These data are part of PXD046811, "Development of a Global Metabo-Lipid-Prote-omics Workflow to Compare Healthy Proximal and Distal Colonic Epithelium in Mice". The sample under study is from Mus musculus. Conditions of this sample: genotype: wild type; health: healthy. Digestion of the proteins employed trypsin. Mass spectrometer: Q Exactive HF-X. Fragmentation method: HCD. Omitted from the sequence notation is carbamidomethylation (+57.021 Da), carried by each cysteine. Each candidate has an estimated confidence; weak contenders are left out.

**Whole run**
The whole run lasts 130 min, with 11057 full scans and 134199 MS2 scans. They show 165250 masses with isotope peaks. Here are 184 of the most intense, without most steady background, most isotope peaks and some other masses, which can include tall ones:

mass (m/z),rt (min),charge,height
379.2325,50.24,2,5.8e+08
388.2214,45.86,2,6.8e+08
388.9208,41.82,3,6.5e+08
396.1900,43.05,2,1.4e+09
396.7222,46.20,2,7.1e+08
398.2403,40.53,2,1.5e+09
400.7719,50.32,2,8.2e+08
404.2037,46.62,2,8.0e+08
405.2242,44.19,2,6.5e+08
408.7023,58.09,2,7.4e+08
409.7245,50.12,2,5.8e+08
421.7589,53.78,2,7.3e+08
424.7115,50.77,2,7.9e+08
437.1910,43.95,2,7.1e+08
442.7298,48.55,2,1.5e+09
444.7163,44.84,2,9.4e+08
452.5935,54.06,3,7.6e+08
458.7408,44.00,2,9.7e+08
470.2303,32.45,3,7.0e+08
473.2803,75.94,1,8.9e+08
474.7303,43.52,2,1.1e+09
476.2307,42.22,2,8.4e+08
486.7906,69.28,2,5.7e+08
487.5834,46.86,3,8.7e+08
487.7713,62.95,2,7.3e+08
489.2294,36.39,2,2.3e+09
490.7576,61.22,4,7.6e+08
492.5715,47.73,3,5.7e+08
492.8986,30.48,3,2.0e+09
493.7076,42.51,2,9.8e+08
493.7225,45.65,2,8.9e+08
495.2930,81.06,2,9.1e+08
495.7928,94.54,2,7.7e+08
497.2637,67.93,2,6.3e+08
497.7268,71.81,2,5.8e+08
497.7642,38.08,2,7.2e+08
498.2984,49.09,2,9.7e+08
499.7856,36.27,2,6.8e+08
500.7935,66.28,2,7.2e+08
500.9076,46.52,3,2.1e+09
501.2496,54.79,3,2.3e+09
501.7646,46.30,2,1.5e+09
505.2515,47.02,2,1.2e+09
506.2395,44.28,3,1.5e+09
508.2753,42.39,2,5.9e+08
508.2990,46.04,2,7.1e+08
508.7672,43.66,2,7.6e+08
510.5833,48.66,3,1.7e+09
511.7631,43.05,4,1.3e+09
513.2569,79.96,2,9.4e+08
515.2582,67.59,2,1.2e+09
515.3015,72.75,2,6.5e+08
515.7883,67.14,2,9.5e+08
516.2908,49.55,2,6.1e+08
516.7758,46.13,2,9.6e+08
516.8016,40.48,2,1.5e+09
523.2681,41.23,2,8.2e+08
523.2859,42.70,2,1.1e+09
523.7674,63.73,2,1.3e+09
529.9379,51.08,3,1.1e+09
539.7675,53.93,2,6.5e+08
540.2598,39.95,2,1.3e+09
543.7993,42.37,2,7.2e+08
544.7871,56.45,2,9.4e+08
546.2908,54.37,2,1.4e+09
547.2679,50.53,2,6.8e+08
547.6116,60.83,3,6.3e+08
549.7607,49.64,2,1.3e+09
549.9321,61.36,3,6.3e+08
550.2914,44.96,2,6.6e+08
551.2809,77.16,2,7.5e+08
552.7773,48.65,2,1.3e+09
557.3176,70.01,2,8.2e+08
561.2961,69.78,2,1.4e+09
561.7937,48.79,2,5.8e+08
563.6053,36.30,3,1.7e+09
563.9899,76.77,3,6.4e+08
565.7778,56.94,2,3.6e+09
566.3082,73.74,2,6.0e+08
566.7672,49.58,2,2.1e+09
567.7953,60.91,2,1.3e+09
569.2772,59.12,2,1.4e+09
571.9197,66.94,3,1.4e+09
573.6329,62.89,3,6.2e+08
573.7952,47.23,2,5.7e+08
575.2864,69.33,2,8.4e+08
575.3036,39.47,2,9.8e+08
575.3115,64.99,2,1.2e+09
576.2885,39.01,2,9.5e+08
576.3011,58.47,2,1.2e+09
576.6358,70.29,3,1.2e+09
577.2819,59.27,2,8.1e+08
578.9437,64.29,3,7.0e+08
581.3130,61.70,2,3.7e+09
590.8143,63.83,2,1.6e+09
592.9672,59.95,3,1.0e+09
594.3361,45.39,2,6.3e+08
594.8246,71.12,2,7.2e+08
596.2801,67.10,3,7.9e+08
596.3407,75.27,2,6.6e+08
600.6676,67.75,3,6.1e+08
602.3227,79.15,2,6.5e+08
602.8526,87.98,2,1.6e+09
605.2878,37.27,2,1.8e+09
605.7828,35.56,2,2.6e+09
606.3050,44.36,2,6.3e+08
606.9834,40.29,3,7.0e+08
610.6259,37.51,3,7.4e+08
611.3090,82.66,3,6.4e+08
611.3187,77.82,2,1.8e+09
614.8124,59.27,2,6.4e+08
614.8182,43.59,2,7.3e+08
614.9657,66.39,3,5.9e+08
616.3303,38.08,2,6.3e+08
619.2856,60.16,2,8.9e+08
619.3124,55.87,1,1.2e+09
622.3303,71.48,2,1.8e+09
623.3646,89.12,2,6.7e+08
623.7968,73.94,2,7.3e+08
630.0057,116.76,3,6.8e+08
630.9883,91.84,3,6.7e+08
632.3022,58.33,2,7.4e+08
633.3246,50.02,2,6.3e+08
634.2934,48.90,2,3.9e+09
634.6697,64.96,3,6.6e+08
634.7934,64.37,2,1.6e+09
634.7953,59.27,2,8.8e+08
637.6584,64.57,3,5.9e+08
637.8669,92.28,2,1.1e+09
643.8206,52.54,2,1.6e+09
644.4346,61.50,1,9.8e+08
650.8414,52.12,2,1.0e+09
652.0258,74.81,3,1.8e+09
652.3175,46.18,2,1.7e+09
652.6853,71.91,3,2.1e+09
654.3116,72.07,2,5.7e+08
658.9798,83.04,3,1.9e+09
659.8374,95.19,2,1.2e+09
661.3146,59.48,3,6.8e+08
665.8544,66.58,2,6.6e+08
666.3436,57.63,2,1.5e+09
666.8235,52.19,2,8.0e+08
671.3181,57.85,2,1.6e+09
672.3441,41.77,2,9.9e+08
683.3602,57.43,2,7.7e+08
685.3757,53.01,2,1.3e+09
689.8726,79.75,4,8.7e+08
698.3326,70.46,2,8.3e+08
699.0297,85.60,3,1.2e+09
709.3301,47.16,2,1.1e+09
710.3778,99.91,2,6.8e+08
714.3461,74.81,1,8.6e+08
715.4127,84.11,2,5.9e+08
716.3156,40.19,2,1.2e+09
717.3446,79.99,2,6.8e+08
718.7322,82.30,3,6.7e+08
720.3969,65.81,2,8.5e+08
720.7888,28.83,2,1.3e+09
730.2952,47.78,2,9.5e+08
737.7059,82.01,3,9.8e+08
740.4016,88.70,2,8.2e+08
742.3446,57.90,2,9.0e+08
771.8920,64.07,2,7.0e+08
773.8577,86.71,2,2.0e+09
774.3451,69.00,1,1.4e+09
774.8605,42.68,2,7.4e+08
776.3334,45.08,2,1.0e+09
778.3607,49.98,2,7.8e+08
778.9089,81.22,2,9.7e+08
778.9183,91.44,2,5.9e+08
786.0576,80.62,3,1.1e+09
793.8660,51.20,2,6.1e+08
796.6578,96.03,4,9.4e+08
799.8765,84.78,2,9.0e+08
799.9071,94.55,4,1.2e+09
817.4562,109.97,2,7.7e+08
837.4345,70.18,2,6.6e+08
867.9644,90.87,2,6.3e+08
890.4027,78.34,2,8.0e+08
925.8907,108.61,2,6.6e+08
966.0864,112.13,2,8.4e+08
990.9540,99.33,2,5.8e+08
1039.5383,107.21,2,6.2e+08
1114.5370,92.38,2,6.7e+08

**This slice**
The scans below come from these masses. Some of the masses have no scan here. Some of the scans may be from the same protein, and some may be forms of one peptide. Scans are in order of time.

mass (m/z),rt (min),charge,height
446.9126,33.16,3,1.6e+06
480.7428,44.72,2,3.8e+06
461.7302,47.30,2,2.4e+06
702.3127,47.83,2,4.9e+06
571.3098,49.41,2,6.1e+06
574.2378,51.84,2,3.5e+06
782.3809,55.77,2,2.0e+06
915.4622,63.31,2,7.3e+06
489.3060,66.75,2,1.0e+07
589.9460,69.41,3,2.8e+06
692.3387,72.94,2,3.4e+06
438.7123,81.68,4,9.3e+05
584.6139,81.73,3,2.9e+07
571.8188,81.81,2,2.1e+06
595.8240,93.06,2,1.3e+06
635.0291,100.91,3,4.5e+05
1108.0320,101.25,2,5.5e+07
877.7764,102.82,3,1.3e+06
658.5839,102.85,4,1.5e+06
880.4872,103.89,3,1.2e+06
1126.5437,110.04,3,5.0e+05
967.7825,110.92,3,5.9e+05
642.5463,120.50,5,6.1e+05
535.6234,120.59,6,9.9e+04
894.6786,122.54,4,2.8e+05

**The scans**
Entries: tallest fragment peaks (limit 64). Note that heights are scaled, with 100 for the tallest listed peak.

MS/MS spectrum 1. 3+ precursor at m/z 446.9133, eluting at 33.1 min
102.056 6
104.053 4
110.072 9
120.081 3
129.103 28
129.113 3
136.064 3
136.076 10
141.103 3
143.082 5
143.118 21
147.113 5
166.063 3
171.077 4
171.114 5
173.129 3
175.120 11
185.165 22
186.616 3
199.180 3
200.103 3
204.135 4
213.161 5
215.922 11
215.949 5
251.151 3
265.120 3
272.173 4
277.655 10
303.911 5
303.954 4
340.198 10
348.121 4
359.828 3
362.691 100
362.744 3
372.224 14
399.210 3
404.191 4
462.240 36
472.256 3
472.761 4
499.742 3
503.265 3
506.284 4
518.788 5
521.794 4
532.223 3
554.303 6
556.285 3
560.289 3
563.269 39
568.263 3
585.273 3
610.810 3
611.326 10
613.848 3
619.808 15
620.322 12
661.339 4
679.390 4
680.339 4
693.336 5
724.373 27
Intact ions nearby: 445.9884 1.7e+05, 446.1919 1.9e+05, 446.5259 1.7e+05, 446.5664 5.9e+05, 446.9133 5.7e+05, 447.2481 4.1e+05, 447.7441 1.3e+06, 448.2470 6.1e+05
First choice: VKIHEATGMPAGK
Confidence: 0.90
Also possible: -
Labelled peaks:
* 147.11 = y1
* 204.14 = y2
* 372.22 = y4
* 186.62 = y4++
* 503.27 = y5
* 560.29 = y6
* 661.34 = y7
* 499.74 = y10++
* 556.29 = y11++
* 620.32 = y12++
* 129.10 = y1-H2O
* 611.33 = y12-H2O++
* 102.06 = imm(E)
* 104.05 = imm(M)
* 110.07 = imm(H)

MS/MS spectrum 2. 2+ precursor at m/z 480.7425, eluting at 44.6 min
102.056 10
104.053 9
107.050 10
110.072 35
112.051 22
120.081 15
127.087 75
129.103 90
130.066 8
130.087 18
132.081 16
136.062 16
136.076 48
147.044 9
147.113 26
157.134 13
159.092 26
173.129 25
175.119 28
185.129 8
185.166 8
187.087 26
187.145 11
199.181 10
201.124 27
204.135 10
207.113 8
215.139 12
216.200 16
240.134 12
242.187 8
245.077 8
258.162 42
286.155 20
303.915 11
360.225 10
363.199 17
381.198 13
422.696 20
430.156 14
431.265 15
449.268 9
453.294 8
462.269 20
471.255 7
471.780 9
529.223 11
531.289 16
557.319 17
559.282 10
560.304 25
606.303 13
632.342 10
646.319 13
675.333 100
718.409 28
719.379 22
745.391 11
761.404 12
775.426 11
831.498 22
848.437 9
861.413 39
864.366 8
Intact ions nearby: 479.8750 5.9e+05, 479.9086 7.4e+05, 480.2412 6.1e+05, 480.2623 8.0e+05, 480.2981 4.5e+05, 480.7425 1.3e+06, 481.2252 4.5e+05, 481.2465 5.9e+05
First choice: VWDEANVK
Confidence: 0.99
Also possible: -
Labelled peaks:
* 147.11 = y1
* 360.23 = y3
* 431.27 = y4
* 560.30 = y5
* 675.33 = y6
* 861.41 = y7
* 286.16 = b2
* 129.10 = y1-H2O
* 130.09 = y1-NH3
* 422.70 = y7-NH3++
* 258.16 = a2
* 430.16 = DEAN internal
* 102.06 = imm(E)
* 159.09 = imm(W)

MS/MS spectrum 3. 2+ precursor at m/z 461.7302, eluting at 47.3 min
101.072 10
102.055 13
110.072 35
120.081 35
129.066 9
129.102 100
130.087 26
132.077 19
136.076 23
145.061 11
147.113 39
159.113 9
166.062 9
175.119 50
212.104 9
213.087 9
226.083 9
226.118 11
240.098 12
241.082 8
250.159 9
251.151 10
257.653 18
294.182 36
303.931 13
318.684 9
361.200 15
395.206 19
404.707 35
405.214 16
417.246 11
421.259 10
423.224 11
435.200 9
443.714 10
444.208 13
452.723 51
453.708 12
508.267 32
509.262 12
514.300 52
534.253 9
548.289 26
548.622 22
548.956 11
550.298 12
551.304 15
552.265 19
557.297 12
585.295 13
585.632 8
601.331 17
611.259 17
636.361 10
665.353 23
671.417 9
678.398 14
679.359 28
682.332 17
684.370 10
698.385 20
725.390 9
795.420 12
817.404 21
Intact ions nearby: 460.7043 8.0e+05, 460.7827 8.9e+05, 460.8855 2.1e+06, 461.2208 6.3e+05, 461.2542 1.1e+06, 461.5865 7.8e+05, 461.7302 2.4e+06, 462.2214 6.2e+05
First choice: QELEEFK
Confidence: 0.99
Also possible: -
Labelled peaks:
* 147.11 = y1
* 294.18 = y2
* 423.22 = y3
* 552.27 = y4
* 665.35 = y5
* 129.10 = y1-H2O
* 130.09 = y1-NH3
* 405.21 = y3-H2O
* 534.25 = y4-H2O
* 240.10 = b2-H2O
* 241.08 = b2-NH3
* 101.07 = a1
* 452.72 = precursor-H2O++
* 102.06 = imm(E)
* 120.08 = imm(F)

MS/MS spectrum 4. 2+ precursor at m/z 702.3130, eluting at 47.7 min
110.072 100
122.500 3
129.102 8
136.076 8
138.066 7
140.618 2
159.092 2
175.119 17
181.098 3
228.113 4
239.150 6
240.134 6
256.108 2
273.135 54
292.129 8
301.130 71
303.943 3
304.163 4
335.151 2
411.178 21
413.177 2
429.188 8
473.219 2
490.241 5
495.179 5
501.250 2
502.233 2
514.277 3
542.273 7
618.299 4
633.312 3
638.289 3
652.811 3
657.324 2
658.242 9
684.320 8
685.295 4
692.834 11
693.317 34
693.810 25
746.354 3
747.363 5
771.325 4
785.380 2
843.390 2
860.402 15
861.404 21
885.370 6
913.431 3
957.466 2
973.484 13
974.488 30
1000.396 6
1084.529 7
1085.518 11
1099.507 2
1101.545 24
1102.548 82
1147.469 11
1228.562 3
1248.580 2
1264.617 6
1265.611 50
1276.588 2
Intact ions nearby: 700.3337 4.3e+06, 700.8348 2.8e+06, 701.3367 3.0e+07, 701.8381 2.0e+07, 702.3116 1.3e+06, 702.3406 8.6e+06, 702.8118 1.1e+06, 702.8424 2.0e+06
First choice: QKFDNLYCCR
Confidence: 0.99
Also possible: -
Labelled peaks:
* 175.12 = y1
* 335.15 = y2
* 495.18 = y3
* 658.24 = y4
* 771.33 = y5
* 885.37 = y6
* 1000.40 = y7
* 1147.47 = y8
* 638.29 = y9++
* 633.31 = b5
* 239.15 = b2-H2O
* 240.13 = b2-NH3
* 501.25 = b4-H2O
* 502.23 = b4-NH3
* 693.32 = precursor-H2O++
* 693.81 = precursor-NH3++
* 136.08 = imm(Y)
Another precursor seems to contribute: HYQINQQWER, charge 2, m/z 701.34; its peaks: b2 301.13, y2 304.16, b3 429.19, y3 490.24, b4 542.27, y4 618.30, y5 746.35, y6 860.40, y7 973.48, y8 1101.55

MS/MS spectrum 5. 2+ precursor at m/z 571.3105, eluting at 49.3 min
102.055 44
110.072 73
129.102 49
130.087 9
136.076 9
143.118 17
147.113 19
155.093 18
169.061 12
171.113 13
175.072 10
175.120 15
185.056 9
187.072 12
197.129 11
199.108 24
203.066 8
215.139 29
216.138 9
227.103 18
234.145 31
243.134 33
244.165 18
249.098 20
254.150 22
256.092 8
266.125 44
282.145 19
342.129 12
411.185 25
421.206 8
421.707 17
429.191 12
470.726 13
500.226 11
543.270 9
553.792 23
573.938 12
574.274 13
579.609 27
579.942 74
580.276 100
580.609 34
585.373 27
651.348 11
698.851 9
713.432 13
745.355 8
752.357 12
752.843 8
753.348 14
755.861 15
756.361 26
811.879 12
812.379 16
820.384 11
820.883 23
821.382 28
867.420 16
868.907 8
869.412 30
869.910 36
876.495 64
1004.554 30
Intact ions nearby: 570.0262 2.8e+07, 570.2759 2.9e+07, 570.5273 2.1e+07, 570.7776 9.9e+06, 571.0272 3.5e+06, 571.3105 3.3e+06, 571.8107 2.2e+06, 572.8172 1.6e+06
First choice: HQYQPLSLR
Confidence: 0.99
Also possible: -
Labelled peaks:
* 175.12 = y1
* 585.37 = y5
* 713.43 = y6
* 876.50 = y7
* 1004.55 = y8
* 266.13 = b2
* 429.19 = b3
* 249.10 = b2-NH3
* 110.07 = imm(H)
* 136.08 = imm(Y)

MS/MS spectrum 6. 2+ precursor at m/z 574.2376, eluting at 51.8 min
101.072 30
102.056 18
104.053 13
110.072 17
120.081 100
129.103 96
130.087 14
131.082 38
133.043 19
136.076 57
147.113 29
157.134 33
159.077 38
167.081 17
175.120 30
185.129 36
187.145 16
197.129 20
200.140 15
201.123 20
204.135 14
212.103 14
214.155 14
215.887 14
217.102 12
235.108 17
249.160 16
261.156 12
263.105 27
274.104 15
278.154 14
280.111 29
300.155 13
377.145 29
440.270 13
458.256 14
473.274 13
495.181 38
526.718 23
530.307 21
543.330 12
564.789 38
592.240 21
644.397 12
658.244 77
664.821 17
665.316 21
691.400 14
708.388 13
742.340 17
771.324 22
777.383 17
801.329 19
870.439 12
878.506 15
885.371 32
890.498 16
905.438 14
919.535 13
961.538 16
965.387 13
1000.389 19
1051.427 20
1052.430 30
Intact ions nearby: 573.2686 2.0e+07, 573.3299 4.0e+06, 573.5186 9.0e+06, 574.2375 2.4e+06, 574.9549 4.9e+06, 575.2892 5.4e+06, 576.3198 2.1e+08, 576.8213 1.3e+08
Against scan 4, the neutral mass is about 256.15 Da lighter. The peaks in common include that scan's y1, y3, y4, y5, y6 and y7.
First choice: FDNLYCCR
Confidence: 0.99
Also possible: -
Labelled peaks:
* 175.12 = y1
* 495.18 = y3
* 658.24 = y4
* 771.32 = y5
* 885.37 = y6
* 1000.39 = y7
* 263.11 = b2
* 377.15 = b3
* 235.11 = a2
* 120.08 = imm(F)
* 133.04 = imm(C(cam))
* 136.08 = imm(Y)

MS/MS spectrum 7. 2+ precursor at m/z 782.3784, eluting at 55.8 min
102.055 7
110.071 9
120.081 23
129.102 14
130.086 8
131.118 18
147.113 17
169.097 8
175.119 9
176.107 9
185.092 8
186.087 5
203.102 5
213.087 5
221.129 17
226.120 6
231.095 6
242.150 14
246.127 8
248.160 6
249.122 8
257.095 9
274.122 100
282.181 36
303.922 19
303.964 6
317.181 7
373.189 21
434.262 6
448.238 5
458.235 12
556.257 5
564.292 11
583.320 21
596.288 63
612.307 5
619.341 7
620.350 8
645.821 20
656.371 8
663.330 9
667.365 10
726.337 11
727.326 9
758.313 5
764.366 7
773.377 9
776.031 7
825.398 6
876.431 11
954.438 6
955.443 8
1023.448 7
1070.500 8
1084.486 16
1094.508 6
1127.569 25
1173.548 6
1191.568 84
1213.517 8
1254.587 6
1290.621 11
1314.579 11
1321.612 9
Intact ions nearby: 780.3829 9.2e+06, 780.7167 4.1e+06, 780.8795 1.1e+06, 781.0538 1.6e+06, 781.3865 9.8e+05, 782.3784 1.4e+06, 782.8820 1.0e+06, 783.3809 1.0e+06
First choice: LCVPAM[+15.9949]NVNDSVTK
Confidence: 0.99
Also possible: -
Labelled peaks:
* 147.11 = y1
* 248.16 = y2
* 434.26 = y4
* 663.33 = y6
* 876.43 = y8
* 1094.51 = y10
* 1191.57 = y11
* 596.29 = y11++
* 1290.62 = y12
* 645.82 = y12++
* 274.12 = b2
* 373.19 = b3
* 129.10 = y1-H2O
* 130.09 = y1-NH3
* 1127.57 = y11-CH4SO
* 1173.55 = y11-H2O
* 246.13 = a2
* 773.38 = precursor-H2O++
* 169.10 = PA internal

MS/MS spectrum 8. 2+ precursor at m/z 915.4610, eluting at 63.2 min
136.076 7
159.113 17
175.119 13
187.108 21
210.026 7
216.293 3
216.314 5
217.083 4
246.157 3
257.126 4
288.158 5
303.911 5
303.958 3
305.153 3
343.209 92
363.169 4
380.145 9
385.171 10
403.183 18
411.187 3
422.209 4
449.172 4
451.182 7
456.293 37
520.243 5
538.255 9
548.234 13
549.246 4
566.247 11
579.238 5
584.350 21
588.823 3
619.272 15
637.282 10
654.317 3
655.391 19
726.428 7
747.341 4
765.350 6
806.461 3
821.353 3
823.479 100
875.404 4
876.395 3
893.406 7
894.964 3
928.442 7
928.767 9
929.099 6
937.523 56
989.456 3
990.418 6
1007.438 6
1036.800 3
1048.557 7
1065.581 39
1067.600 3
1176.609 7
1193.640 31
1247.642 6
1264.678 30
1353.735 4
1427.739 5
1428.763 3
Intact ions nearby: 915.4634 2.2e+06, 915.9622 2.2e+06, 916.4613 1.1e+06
First choice: SVTDYAQQNPAAQLPAR
Confidence: 0.99
Also possible: -
Labelled peaks:
* 175.12 = y1
* 246.16 = y2
* 343.21 = y3
* 456.29 = y4
* 584.35 = y5
* 655.39 = y6
* 726.43 = y7
* 823.48 = y8
* 937.52 = y9
* 1065.58 = y10
* 1193.64 = y11
* 1264.68 = y12
* 1427.74 = y13
* 187.11 = b2
* 288.16 = b3
* 403.18 = b4
* 566.25 = b5
* 637.28 = b6
* 765.35 = b7
* 893.41 = b8
* 1007.44 = b9
* 806.46 = y8-NH3
* 1048.56 = y10-NH3
* 1176.61 = y11-NH3
* 1247.64 = y12-NH3
* 385.17 = b4-H2O
* 548.23 = b5-H2O
* 619.27 = b6-H2O
* 990.42 = b9-NH3
* 159.11 = a2
* 538.26 = a5
* 217.08 = TD internal
* 257.13 = QQ internal
* 363.17 = YAQ internal
* 380.15 = TDY internal
* 451.18 = TDYA internal
* 136.08 = imm(Y)

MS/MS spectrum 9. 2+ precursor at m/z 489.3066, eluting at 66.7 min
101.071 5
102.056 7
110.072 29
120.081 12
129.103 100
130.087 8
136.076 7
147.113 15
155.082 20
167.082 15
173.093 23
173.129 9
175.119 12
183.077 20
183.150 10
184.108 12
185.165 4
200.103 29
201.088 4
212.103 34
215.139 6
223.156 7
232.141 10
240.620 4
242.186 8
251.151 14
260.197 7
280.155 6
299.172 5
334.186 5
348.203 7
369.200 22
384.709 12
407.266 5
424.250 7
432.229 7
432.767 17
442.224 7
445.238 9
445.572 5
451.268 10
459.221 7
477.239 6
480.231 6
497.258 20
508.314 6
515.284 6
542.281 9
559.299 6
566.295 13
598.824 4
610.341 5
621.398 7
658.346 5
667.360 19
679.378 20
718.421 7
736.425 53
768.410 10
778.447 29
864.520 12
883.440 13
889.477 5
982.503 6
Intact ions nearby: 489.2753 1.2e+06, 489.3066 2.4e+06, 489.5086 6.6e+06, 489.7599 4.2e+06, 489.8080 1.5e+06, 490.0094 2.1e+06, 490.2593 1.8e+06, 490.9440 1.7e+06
First choice: LKDLTFLK
Confidence: 0.99
Also possible: -
Labelled peaks:
* 147.11 = y1
* 260.20 = y2
* 407.27 = y3
* 508.31 = y4
* 621.40 = y5
* 736.43 = y6
* 864.52 = y7
* 432.77 = y7++
* 242.19 = b2
* 718.42 = b6
* 129.10 = y1-H2O
* 130.09 = y1-NH3
* 424.25 = y7-NH3++
* 120.08 = imm(F)
Another precursor seems to contribute: EAPNPIHLTVDTGLQHGR, charge 4, m/z 489.51; its peaks: y1 175.12, b2 201.09, y2 232.14, y3 369.20, y4 497.26, y5 610.34, y7 768.41, y8 883.44, y9 982.50

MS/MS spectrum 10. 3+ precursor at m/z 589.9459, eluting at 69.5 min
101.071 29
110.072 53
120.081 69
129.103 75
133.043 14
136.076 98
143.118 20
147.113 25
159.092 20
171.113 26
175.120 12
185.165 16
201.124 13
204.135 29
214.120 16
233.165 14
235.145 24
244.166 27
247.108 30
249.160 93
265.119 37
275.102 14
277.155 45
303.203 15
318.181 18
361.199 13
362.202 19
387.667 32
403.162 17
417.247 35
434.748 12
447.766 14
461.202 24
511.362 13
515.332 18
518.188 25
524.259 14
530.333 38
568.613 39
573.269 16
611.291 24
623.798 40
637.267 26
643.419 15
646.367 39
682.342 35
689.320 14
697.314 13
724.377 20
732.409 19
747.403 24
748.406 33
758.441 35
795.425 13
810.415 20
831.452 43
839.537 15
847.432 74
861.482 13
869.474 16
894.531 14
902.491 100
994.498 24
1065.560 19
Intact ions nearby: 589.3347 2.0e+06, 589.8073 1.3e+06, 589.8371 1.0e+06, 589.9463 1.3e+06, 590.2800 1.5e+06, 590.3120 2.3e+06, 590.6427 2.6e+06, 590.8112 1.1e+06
First choice: RVFITDDFHDMM[+15.9949]PK
Confidence: 0.55
Also possible: RVFITDDFHDM[+15.9949]MPK (0.45)
The peaks do not settle the modification site.
Labelled peaks (best match):
* 147.11 = y1
* 244.17 = y2
* 637.27 = y5
* 387.67 = y6++
* 461.20 = y7++
* 732.41 = b6
* 847.43 = b7
* 994.50 = b8
* 623.80 = b10++
* 689.32 = b11++
* 129.10 = y1-H2O
* 573.27 = y5-CH4SO
* 568.61 = precursor-CH4SO+++
* 110.07 = imm(H)
* 120.08 = imm(F)
Another precursor seems to contribute: IYAGQMAVLGR, charge 2, m/z 589.83; its peaks: y1 175.12, b2 277.16, y5 515.33, y8 831.45, y9 902.49, y10 1065.56

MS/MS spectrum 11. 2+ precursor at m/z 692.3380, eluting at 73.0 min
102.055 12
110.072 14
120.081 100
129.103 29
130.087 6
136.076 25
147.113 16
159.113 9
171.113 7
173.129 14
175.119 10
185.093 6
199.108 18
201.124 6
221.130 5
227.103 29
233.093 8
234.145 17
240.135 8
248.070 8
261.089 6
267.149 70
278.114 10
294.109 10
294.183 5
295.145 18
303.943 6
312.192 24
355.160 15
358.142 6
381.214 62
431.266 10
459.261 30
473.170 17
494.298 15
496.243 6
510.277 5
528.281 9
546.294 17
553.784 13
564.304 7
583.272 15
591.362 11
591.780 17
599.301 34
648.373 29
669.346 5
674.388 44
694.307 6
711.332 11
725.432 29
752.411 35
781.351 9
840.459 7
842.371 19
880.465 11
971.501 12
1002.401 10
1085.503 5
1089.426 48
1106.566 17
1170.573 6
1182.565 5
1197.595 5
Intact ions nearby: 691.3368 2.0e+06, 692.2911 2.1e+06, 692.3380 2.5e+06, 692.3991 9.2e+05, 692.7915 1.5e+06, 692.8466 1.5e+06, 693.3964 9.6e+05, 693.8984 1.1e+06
First choice: YNPEQPIYFGR
Confidence: 0.90
Also possible: -
Labelled peaks:
* 175.12 = y1
* 752.41 = y6
* 880.47 = y7
* 1106.57 = y9
* 553.78 = y9++
* 278.11 = b2
* 261.09 = b2-NH3
* 358.14 = b3-NH3
* 355.16 = PEQ internal
* 102.06 = imm(E)
* 120.08 = imm(F)
* 136.08 = imm(Y)
Another precursor seems to contribute: FFSCMQSDFSK, charge 2, m/z 692.29; its peaks: y1 147.11, y2 234.15, b2 295.15, y3 381.21, y4 496.24, y5 583.27, y6 711.33, y7 842.37, y8 1002.40

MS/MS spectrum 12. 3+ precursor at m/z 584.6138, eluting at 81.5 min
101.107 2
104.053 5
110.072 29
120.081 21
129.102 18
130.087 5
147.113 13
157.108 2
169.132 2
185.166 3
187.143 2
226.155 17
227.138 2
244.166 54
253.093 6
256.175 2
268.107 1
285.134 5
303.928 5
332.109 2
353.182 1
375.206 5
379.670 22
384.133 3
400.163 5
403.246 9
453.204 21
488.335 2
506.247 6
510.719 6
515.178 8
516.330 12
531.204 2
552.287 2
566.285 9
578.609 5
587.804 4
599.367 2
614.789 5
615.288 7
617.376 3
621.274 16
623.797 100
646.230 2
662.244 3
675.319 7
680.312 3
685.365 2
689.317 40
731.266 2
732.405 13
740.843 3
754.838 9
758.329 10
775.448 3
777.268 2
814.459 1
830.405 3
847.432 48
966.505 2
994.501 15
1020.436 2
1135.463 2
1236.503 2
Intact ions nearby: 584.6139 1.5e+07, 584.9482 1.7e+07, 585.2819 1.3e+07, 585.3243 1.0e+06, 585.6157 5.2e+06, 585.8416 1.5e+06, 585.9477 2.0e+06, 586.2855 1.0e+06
First choice: RVFITDDFHDMMPK
Confidence: 0.99
Also possible: -
Labelled peaks:
* 147.11 = y1
* 244.17 = y2
* 375.21 = y3
* 506.25 = y4
* 621.27 = y5
* 758.33 = y6
* 379.67 = y6++
* 453.20 = y7++
* 1020.44 = y8
* 510.72 = y8++
* 1135.46 = y9
* 1236.50 = y10
* 256.18 = b2
* 403.25 = b3
* 516.33 = b4
* 617.38 = b5
* 732.41 = b6
* 847.43 = b7
* 994.50 = b8
* 566.29 = b9++
* 623.80 = b10++
* 689.32 = b11++
* 754.84 = b12++
* 129.10 = y1-H2O
* 130.09 = y1-NH3
* 226.16 = y2-H2O
* 227.14 = y2-NH3
* 599.37 = b5-H2O
* 830.41 = b7-NH3
* 614.79 = b10-H2O++
* 615.29 = b10-NH3++
* 680.31 = b11-H2O++
* 488.34 = a4
* 966.51 = a8
* 578.61 = precursor-H2O+++
* 253.09 = HD internal
* 285.13 = FH internal
* 332.11 = TDD internal
* 384.13 = HDM internal
* 400.16 = DFH internal
* 515.18 = HDMM internal
* 531.20 = FHDM internal
* 101.11 = imm(K)
* 104.05 = imm(M)
* 110.07 = imm(H)
* 120.08 = imm(F)

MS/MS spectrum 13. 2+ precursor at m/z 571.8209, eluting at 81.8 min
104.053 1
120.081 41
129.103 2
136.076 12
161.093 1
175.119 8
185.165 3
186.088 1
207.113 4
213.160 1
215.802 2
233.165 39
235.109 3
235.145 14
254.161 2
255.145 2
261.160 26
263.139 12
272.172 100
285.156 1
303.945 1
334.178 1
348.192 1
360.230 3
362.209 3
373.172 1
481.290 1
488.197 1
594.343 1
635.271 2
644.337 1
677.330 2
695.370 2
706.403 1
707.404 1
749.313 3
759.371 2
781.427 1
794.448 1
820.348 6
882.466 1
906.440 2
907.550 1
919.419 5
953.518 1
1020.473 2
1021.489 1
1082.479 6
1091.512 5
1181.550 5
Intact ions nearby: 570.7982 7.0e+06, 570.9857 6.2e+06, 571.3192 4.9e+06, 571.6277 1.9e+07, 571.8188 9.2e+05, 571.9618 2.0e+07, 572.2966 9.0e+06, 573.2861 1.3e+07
First choice: FLTLRYSSR
Confidence: 0.90
Also possible: -
Labelled peaks:
* 175.12 = y1
* 781.43 = y6
* 882.47 = y7
* 261.16 = b2
* 362.21 = b3
* 794.45 = b6
* 233.17 = a2
* 120.08 = imm(F)
* 136.08 = imm(Y)

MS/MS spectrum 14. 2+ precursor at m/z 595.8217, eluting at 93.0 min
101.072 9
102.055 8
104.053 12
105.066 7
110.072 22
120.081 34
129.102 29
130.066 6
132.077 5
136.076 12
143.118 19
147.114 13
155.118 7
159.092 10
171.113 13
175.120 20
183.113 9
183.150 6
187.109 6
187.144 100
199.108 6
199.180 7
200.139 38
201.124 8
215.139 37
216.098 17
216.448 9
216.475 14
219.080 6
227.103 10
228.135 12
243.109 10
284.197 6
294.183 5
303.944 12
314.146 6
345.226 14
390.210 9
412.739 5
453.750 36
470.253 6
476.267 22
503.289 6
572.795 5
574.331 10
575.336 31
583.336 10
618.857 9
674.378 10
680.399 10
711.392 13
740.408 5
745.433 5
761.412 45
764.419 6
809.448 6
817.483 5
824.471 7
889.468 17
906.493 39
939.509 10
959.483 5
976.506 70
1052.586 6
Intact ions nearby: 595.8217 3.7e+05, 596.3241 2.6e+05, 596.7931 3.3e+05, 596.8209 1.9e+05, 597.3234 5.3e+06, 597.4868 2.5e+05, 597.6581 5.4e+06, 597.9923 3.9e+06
First choice: TLSQWVMGIR
Confidence: 0.99
Also possible: -
Labelled peaks:
* 175.12 = y1
* 345.23 = y3
* 476.27 = y4
* 575.34 = y5
* 761.41 = y6
* 889.47 = y7
* 976.51 = y8
* 215.14 = b2
* 959.48 = y8-NH3
* 187.14 = a2
* 101.07 = imm(Q)
* 104.05 = imm(M)
* 159.09 = imm(W)

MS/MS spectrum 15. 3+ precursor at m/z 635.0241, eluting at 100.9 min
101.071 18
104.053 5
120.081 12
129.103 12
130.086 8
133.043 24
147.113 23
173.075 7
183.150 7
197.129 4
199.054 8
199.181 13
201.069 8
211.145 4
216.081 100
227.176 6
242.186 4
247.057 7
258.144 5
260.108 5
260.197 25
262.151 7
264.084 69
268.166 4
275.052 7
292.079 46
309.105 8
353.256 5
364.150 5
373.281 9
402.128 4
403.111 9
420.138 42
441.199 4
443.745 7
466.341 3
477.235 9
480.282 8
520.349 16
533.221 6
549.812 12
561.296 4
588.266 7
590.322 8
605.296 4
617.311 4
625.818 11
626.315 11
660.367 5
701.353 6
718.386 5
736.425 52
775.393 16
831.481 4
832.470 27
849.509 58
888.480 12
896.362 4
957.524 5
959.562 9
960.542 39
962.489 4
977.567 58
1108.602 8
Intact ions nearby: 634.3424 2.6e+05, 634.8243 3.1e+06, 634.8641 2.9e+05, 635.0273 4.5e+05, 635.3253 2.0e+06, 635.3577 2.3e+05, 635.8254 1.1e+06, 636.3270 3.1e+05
First choice: GIQDVYVLSEQQGLLLK
Confidence: 0.30
Also possible: -
Labelled peaks:
* 147.11 = y1
* 260.20 = y2
* 373.28 = y3
* 775.39 = b7
* 888.48 = b8
* 129.10 = y1-H2O
* 130.09 = y1-NH3
* 242.19 = y2-H2O
* 736.43 = y13-H2O++
* 101.07 = imm(Q)

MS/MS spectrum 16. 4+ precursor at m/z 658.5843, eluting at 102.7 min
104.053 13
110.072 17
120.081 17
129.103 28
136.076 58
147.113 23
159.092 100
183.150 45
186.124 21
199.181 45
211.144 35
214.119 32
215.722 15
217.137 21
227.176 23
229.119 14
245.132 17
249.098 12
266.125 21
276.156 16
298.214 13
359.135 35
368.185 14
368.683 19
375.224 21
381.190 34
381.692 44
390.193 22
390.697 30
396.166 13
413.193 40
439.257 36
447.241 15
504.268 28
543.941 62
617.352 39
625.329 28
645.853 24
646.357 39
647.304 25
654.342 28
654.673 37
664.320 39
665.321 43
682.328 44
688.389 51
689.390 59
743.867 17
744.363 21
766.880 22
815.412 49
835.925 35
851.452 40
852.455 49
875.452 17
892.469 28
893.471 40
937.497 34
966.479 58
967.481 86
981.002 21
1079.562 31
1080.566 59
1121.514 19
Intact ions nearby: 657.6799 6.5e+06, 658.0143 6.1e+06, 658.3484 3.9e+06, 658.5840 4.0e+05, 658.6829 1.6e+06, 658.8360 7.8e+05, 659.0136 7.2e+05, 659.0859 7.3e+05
First choice: DGWVNVSPFDHPLIWEGHASLVR
Confidence: 0.55
Also possible: -
Labelled peaks:
* 689.39 = y12++
* 937.50 = y16++
* 625.33 = y16+++
* 981.00 = y17++
* 654.34 = y17+++
* 359.14 = b3
* 851.45 = y8-NH3
* 110.07 = imm(H)
* 120.08 = imm(F)
* 159.09 = imm(W)
* 654.67 = y17+++ isotope
Another precursor seems to contribute: QHFPATPLLDYALEVEK, charge 3, m/z 657.68; its peaks: y1 147.11, b2 266.13, y2 276.16, y3 375.22, b3 413.19, y4 504.27, y5 617.35, b6 682.33, y6 688.39, b8 892.47, y8 966.48, y9 1079.56

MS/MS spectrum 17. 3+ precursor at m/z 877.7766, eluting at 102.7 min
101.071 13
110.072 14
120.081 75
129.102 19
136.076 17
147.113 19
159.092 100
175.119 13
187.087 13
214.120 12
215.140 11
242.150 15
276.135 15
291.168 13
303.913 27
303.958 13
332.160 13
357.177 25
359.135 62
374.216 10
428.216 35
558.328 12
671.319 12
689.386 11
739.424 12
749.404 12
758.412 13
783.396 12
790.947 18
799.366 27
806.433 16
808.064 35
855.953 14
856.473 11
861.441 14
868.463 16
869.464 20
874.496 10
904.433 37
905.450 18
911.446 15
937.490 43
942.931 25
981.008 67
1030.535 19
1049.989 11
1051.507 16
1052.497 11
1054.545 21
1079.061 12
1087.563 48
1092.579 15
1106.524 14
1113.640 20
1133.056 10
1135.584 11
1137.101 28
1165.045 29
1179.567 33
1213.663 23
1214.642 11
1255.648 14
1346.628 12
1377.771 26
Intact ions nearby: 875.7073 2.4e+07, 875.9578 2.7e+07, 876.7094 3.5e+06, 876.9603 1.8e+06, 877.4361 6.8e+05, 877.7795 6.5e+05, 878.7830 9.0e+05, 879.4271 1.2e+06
First choice: DGWVNVSPFDHPLIWEGHASLVR
Confidence: 0.99
Also possible: -
Labelled peaks:
* 175.12 = y1
* 739.42 = y7
* 868.46 = y8
* 1054.55 = y9
* 1377.77 = y12
* 689.39 = y12++
* 937.49 = y16++
* 981.01 = y17++
* 1030.54 = y18++
* 1087.56 = y19++
* 1137.10 = y20++
* 359.14 = b3
* 671.32 = b6
* 1179.57 = b21++
* 749.40 = y13-NH3++
* 806.43 = y14-H2O++
* 1079.06 = y19-NH3++
* 214.12 = VN internal
* 332.16 = SPF internal
* 110.07 = imm(H)
* 120.08 = imm(F)
* 159.09 = imm(W)

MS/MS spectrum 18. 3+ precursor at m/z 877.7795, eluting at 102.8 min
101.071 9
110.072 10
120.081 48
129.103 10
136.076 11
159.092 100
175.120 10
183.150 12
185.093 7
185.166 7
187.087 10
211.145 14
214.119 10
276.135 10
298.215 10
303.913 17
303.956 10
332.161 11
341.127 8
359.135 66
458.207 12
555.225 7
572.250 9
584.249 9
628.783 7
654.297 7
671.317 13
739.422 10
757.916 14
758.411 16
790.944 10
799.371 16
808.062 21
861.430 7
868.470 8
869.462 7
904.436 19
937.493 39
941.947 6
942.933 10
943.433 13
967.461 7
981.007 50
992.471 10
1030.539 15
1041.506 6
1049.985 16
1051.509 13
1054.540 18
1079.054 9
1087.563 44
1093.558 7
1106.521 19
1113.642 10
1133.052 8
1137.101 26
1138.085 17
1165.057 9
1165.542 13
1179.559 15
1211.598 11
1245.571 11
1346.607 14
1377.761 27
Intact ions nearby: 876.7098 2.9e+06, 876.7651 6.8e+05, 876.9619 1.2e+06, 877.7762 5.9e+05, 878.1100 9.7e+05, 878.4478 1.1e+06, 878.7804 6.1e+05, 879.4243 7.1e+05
The same precursor as scan 17 and at about the same time. Shared peaks include that scan's y8, y9, y12, y16++, y17++, y18++, y19++ and y20++.
First choice: DGWVNVSPFDHPLIWEGHASLVR
Confidence: 0.99
Also possible: -
Labelled peaks:
* 175.12 = y1
* 739.42 = y7
* 868.47 = y8
* 1054.54 = y9
* 1377.76 = y12
* 757.92 = y13++
* 937.49 = y16++
* 981.01 = y17++
* 1030.54 = y18++
* 1087.56 = y19++
* 1137.10 = y20++
* 359.14 = b3
* 458.21 = b4
* 572.25 = b5
* 671.32 = b6
* 1179.56 = b21++
* 1079.05 = y19-NH3++
* 341.13 = b3-H2O
* 555.23 = b5-NH3
* 654.30 = b6-NH3
* 183.15 = PL-CO internal
* 185.09 = SP internal
* 211.15 = PL internal
* 214.12 = VN internal
* 332.16 = SPF internal
* 110.07 = imm(H)
* 120.08 = imm(F)
* 159.09 = imm(W)
* 758.41 = y13++ isotope

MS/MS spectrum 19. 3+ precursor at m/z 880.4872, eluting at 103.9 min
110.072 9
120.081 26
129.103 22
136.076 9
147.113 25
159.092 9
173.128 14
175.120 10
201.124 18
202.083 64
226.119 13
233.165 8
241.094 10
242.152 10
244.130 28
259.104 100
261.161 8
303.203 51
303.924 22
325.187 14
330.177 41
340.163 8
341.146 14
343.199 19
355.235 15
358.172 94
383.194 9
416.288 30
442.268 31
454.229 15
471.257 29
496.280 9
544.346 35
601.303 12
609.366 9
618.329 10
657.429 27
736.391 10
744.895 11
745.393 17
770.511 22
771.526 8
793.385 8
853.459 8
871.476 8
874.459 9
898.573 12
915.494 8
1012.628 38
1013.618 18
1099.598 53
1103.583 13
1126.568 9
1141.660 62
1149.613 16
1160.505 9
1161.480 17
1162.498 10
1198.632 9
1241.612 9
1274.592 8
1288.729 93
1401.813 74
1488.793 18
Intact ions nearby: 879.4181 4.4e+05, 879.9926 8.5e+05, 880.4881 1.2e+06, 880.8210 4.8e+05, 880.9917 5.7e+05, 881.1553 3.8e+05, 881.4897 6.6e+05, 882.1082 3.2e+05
First choice: DKVVPVADIITPNQFEAELLSGRK
Confidence: 0.90
Also possible: -
Labelled peaks:
* 147.11 = y1
* 1488.79 = y13
* 744.90 = y13++
* 1099.60 = y20++
* 244.13 = b2
* 343.20 = b3
* 442.27 = b4
* 129.10 = y1-H2O
* 226.12 = b2-H2O
* 325.19 = b3-H2O
* 261.16 = b5-H2O++
* 120.08 = imm(F)
* 745.39 = y13++ isotope

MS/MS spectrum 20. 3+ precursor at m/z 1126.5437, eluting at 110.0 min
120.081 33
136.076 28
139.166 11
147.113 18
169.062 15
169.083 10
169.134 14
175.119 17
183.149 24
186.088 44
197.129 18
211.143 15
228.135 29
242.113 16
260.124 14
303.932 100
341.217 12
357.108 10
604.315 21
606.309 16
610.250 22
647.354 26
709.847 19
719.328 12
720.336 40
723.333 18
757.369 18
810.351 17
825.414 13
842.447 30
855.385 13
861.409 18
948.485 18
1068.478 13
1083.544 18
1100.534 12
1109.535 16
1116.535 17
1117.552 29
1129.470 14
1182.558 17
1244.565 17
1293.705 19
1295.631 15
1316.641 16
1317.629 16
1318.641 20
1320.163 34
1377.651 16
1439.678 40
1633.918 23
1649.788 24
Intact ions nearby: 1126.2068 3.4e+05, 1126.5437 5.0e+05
First choice: SATISYYQLMHMQTAPLPVNFQMLCESSK isolated at M+2
Confidence: 0.85
Also possible: -
Labelled peaks:
* 147.11 = y1
* 610.25 = y5
* 723.33 = y6
* 1439.68 = y12
* 720.34 = y12++
* 1649.79 = y14
* 825.41 = y14++
* 1109.54 = y19++
* 260.12 = b3
* 1295.63 = b11
* 1100.53 = y19-H2O++
* 242.11 = b3-H2O
* 855.39 = b15-NH3++
* 1318.64 = b23-NH3++
* 120.08 = imm(F)
* 136.08 = imm(Y)

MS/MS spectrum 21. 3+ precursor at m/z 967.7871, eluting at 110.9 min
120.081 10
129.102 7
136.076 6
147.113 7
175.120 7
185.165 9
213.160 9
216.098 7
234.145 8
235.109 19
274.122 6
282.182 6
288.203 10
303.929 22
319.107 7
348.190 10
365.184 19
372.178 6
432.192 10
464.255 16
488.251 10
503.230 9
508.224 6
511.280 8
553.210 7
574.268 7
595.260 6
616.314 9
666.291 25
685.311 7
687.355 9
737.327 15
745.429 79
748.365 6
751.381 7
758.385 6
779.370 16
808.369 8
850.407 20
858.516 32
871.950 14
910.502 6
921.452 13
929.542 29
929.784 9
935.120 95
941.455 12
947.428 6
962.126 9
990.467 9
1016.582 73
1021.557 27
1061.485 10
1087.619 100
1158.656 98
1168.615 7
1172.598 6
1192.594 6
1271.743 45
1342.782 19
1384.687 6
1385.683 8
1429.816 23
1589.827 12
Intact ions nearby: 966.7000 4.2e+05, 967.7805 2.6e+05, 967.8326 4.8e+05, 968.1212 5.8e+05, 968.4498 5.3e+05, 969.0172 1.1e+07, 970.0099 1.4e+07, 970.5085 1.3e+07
First choice: unknown

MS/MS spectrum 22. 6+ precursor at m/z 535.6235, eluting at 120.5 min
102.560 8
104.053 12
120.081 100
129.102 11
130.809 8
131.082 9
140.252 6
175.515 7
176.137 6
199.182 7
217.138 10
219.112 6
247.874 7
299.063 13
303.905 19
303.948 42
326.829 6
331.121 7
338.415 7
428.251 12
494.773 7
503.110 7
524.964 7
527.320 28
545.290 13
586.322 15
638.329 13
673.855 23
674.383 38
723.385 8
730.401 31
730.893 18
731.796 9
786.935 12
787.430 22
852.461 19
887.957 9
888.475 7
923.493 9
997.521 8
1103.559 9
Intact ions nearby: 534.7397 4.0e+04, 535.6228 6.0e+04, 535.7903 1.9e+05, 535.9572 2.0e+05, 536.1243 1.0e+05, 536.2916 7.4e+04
First choice: KVEAVFVGTGDLFAAMLLAWTHKHPDNLK
Confidence: 0.99
Also possible: -
Labelled peaks:
* 586.32 = y5
* 723.39 = y6
* 545.29 = y9++
* 638.33 = y10++
* 673.86 = y11++
* 730.40 = y12++
* 786.94 = y13++
* 524.96 = y13+++
* 852.46 = y14++
* 887.96 = y15++
* 923.49 = y16++
* 428.25 = b4
* 527.32 = b5
* 674.38 = b6
* 494.77 = b10++
* 1103.56 = b11
* 129.10 = y1-H2O
* 219.11 = FA internal
* 104.05 = imm(M)
* 120.08 = imm(F)

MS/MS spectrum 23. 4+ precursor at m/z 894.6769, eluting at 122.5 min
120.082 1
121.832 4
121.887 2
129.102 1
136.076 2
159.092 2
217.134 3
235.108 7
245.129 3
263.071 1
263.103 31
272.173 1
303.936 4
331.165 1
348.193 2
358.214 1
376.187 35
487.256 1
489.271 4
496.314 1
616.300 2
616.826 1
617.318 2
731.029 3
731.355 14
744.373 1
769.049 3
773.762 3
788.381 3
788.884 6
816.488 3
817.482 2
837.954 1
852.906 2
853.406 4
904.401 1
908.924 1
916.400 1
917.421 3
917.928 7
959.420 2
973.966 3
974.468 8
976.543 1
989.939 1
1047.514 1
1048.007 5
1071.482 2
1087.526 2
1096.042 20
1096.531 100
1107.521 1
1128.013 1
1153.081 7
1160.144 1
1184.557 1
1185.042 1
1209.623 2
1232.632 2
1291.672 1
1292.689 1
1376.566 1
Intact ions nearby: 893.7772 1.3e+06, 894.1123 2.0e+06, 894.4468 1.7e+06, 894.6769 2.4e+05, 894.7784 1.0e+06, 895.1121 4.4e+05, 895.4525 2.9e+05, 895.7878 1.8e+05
First choice: TDKDYLGQWVLIYFGFTHCPDICPEELEK isolated at M+2
Confidence: 0.90
Also possible: -
Labelled peaks:
* 744.37 = y6
* 904.40 = y7
* 916.40 = y15++
* 989.94 = y16++
* 1071.48 = y17++
* 1128.01 = y18++
* 1184.56 = y19++
* 1107.52 = b9
* 129.10 = y1-H2O
* 120.08 = imm(F)
* 136.08 = imm(Y)
* 159.09 = imm(W)

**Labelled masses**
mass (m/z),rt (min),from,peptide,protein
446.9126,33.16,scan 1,VKIHEATGMPAGK,Sf3a1
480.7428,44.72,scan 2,VWDEANVK,Sdsl
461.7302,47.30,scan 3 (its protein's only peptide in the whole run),QELEEFK,Pet100 (rests on one peptide)
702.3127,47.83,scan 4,QKFDNLYCCR,Ahcyl2 (or a close relative)
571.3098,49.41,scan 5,HQYQPLSLR,Mrpl15
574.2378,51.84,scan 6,FDNLYCCR,Ahcyl2 (or a close relative)
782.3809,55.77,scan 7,LCVPAM[+15.9949]NVNDSVTK,Ahcyl2 (or a close relative)
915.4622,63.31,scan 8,SVTDYAQQNPAAQLPAR,a variant or close relative of Myo6
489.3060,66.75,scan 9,LKDLTFLK,"Predicted gene, 58354 (A0AAQ4VMW9)"
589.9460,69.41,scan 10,RVFITDDFHDMM[+15.9949]PK (site uncertain),Hsp90b1
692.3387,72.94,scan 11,YNPEQPIYFGR,C1galt1
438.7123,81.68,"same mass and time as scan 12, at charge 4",RVFITDDFHDMMPK,Hsp90b1
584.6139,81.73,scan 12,RVFITDDFHDMMPK,Hsp90b1
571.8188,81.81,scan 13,FLTLRYSSR,Tmem33
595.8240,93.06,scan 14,TLSQWVMGIR,Apbb1ip
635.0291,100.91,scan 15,GIQDVYVLSEQQGLLLK (only a guess),"Mvp, if the peptide is right"
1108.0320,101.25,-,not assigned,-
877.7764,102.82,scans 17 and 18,DGWVNVSPFDHPLIWEGHASLVR,Sdsl
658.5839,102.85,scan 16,DGWVNVSPFDHPLIWEGHASLVR (uncertain),"Sdsl, if the peptide is right"
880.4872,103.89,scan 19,DKVVPVADIITPNQFEAELLSGRK,Pdxk
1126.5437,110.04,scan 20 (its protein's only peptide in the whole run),SATISYYQLMHMQTAPLPVNFQMLCESSK isolated at M+2,Arhgap45 (rests on one peptide)
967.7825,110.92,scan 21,not assigned,-
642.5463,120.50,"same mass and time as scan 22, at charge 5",KVEAVFVGTGDLFAAMLLAWTHKHPDNLK,Pdxk
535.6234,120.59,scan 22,KVEAVFVGTGDLFAAMLLAWTHKHPDNLK,Pdxk
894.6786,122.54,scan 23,TDKDYLGQWVLIYFGFTHCPDICPEELEK isolated at M+2,Sco1

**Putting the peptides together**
- Scans 2, 17 and 18: 2 peptides of Serine dehydratase-like (Sdsl, Q8R238). These scans cover residues 119-126 and 134-156 of its 329 residues. Scan 16 may belong here too.
- Scans 4, 6 and 7: 3 peptides of Putative adenosylhomocysteinase 3 (Ahcyl2, Q68FL4). These scans cover residues 354-377 of its 613 residues. Each could also come from a close relative.
- Scans 19 and 22: 2 peptides of Pyridoxal kinase (Pdxk, Q8K183). These scans cover residues 138-161 and 225-253 of its 312 residues.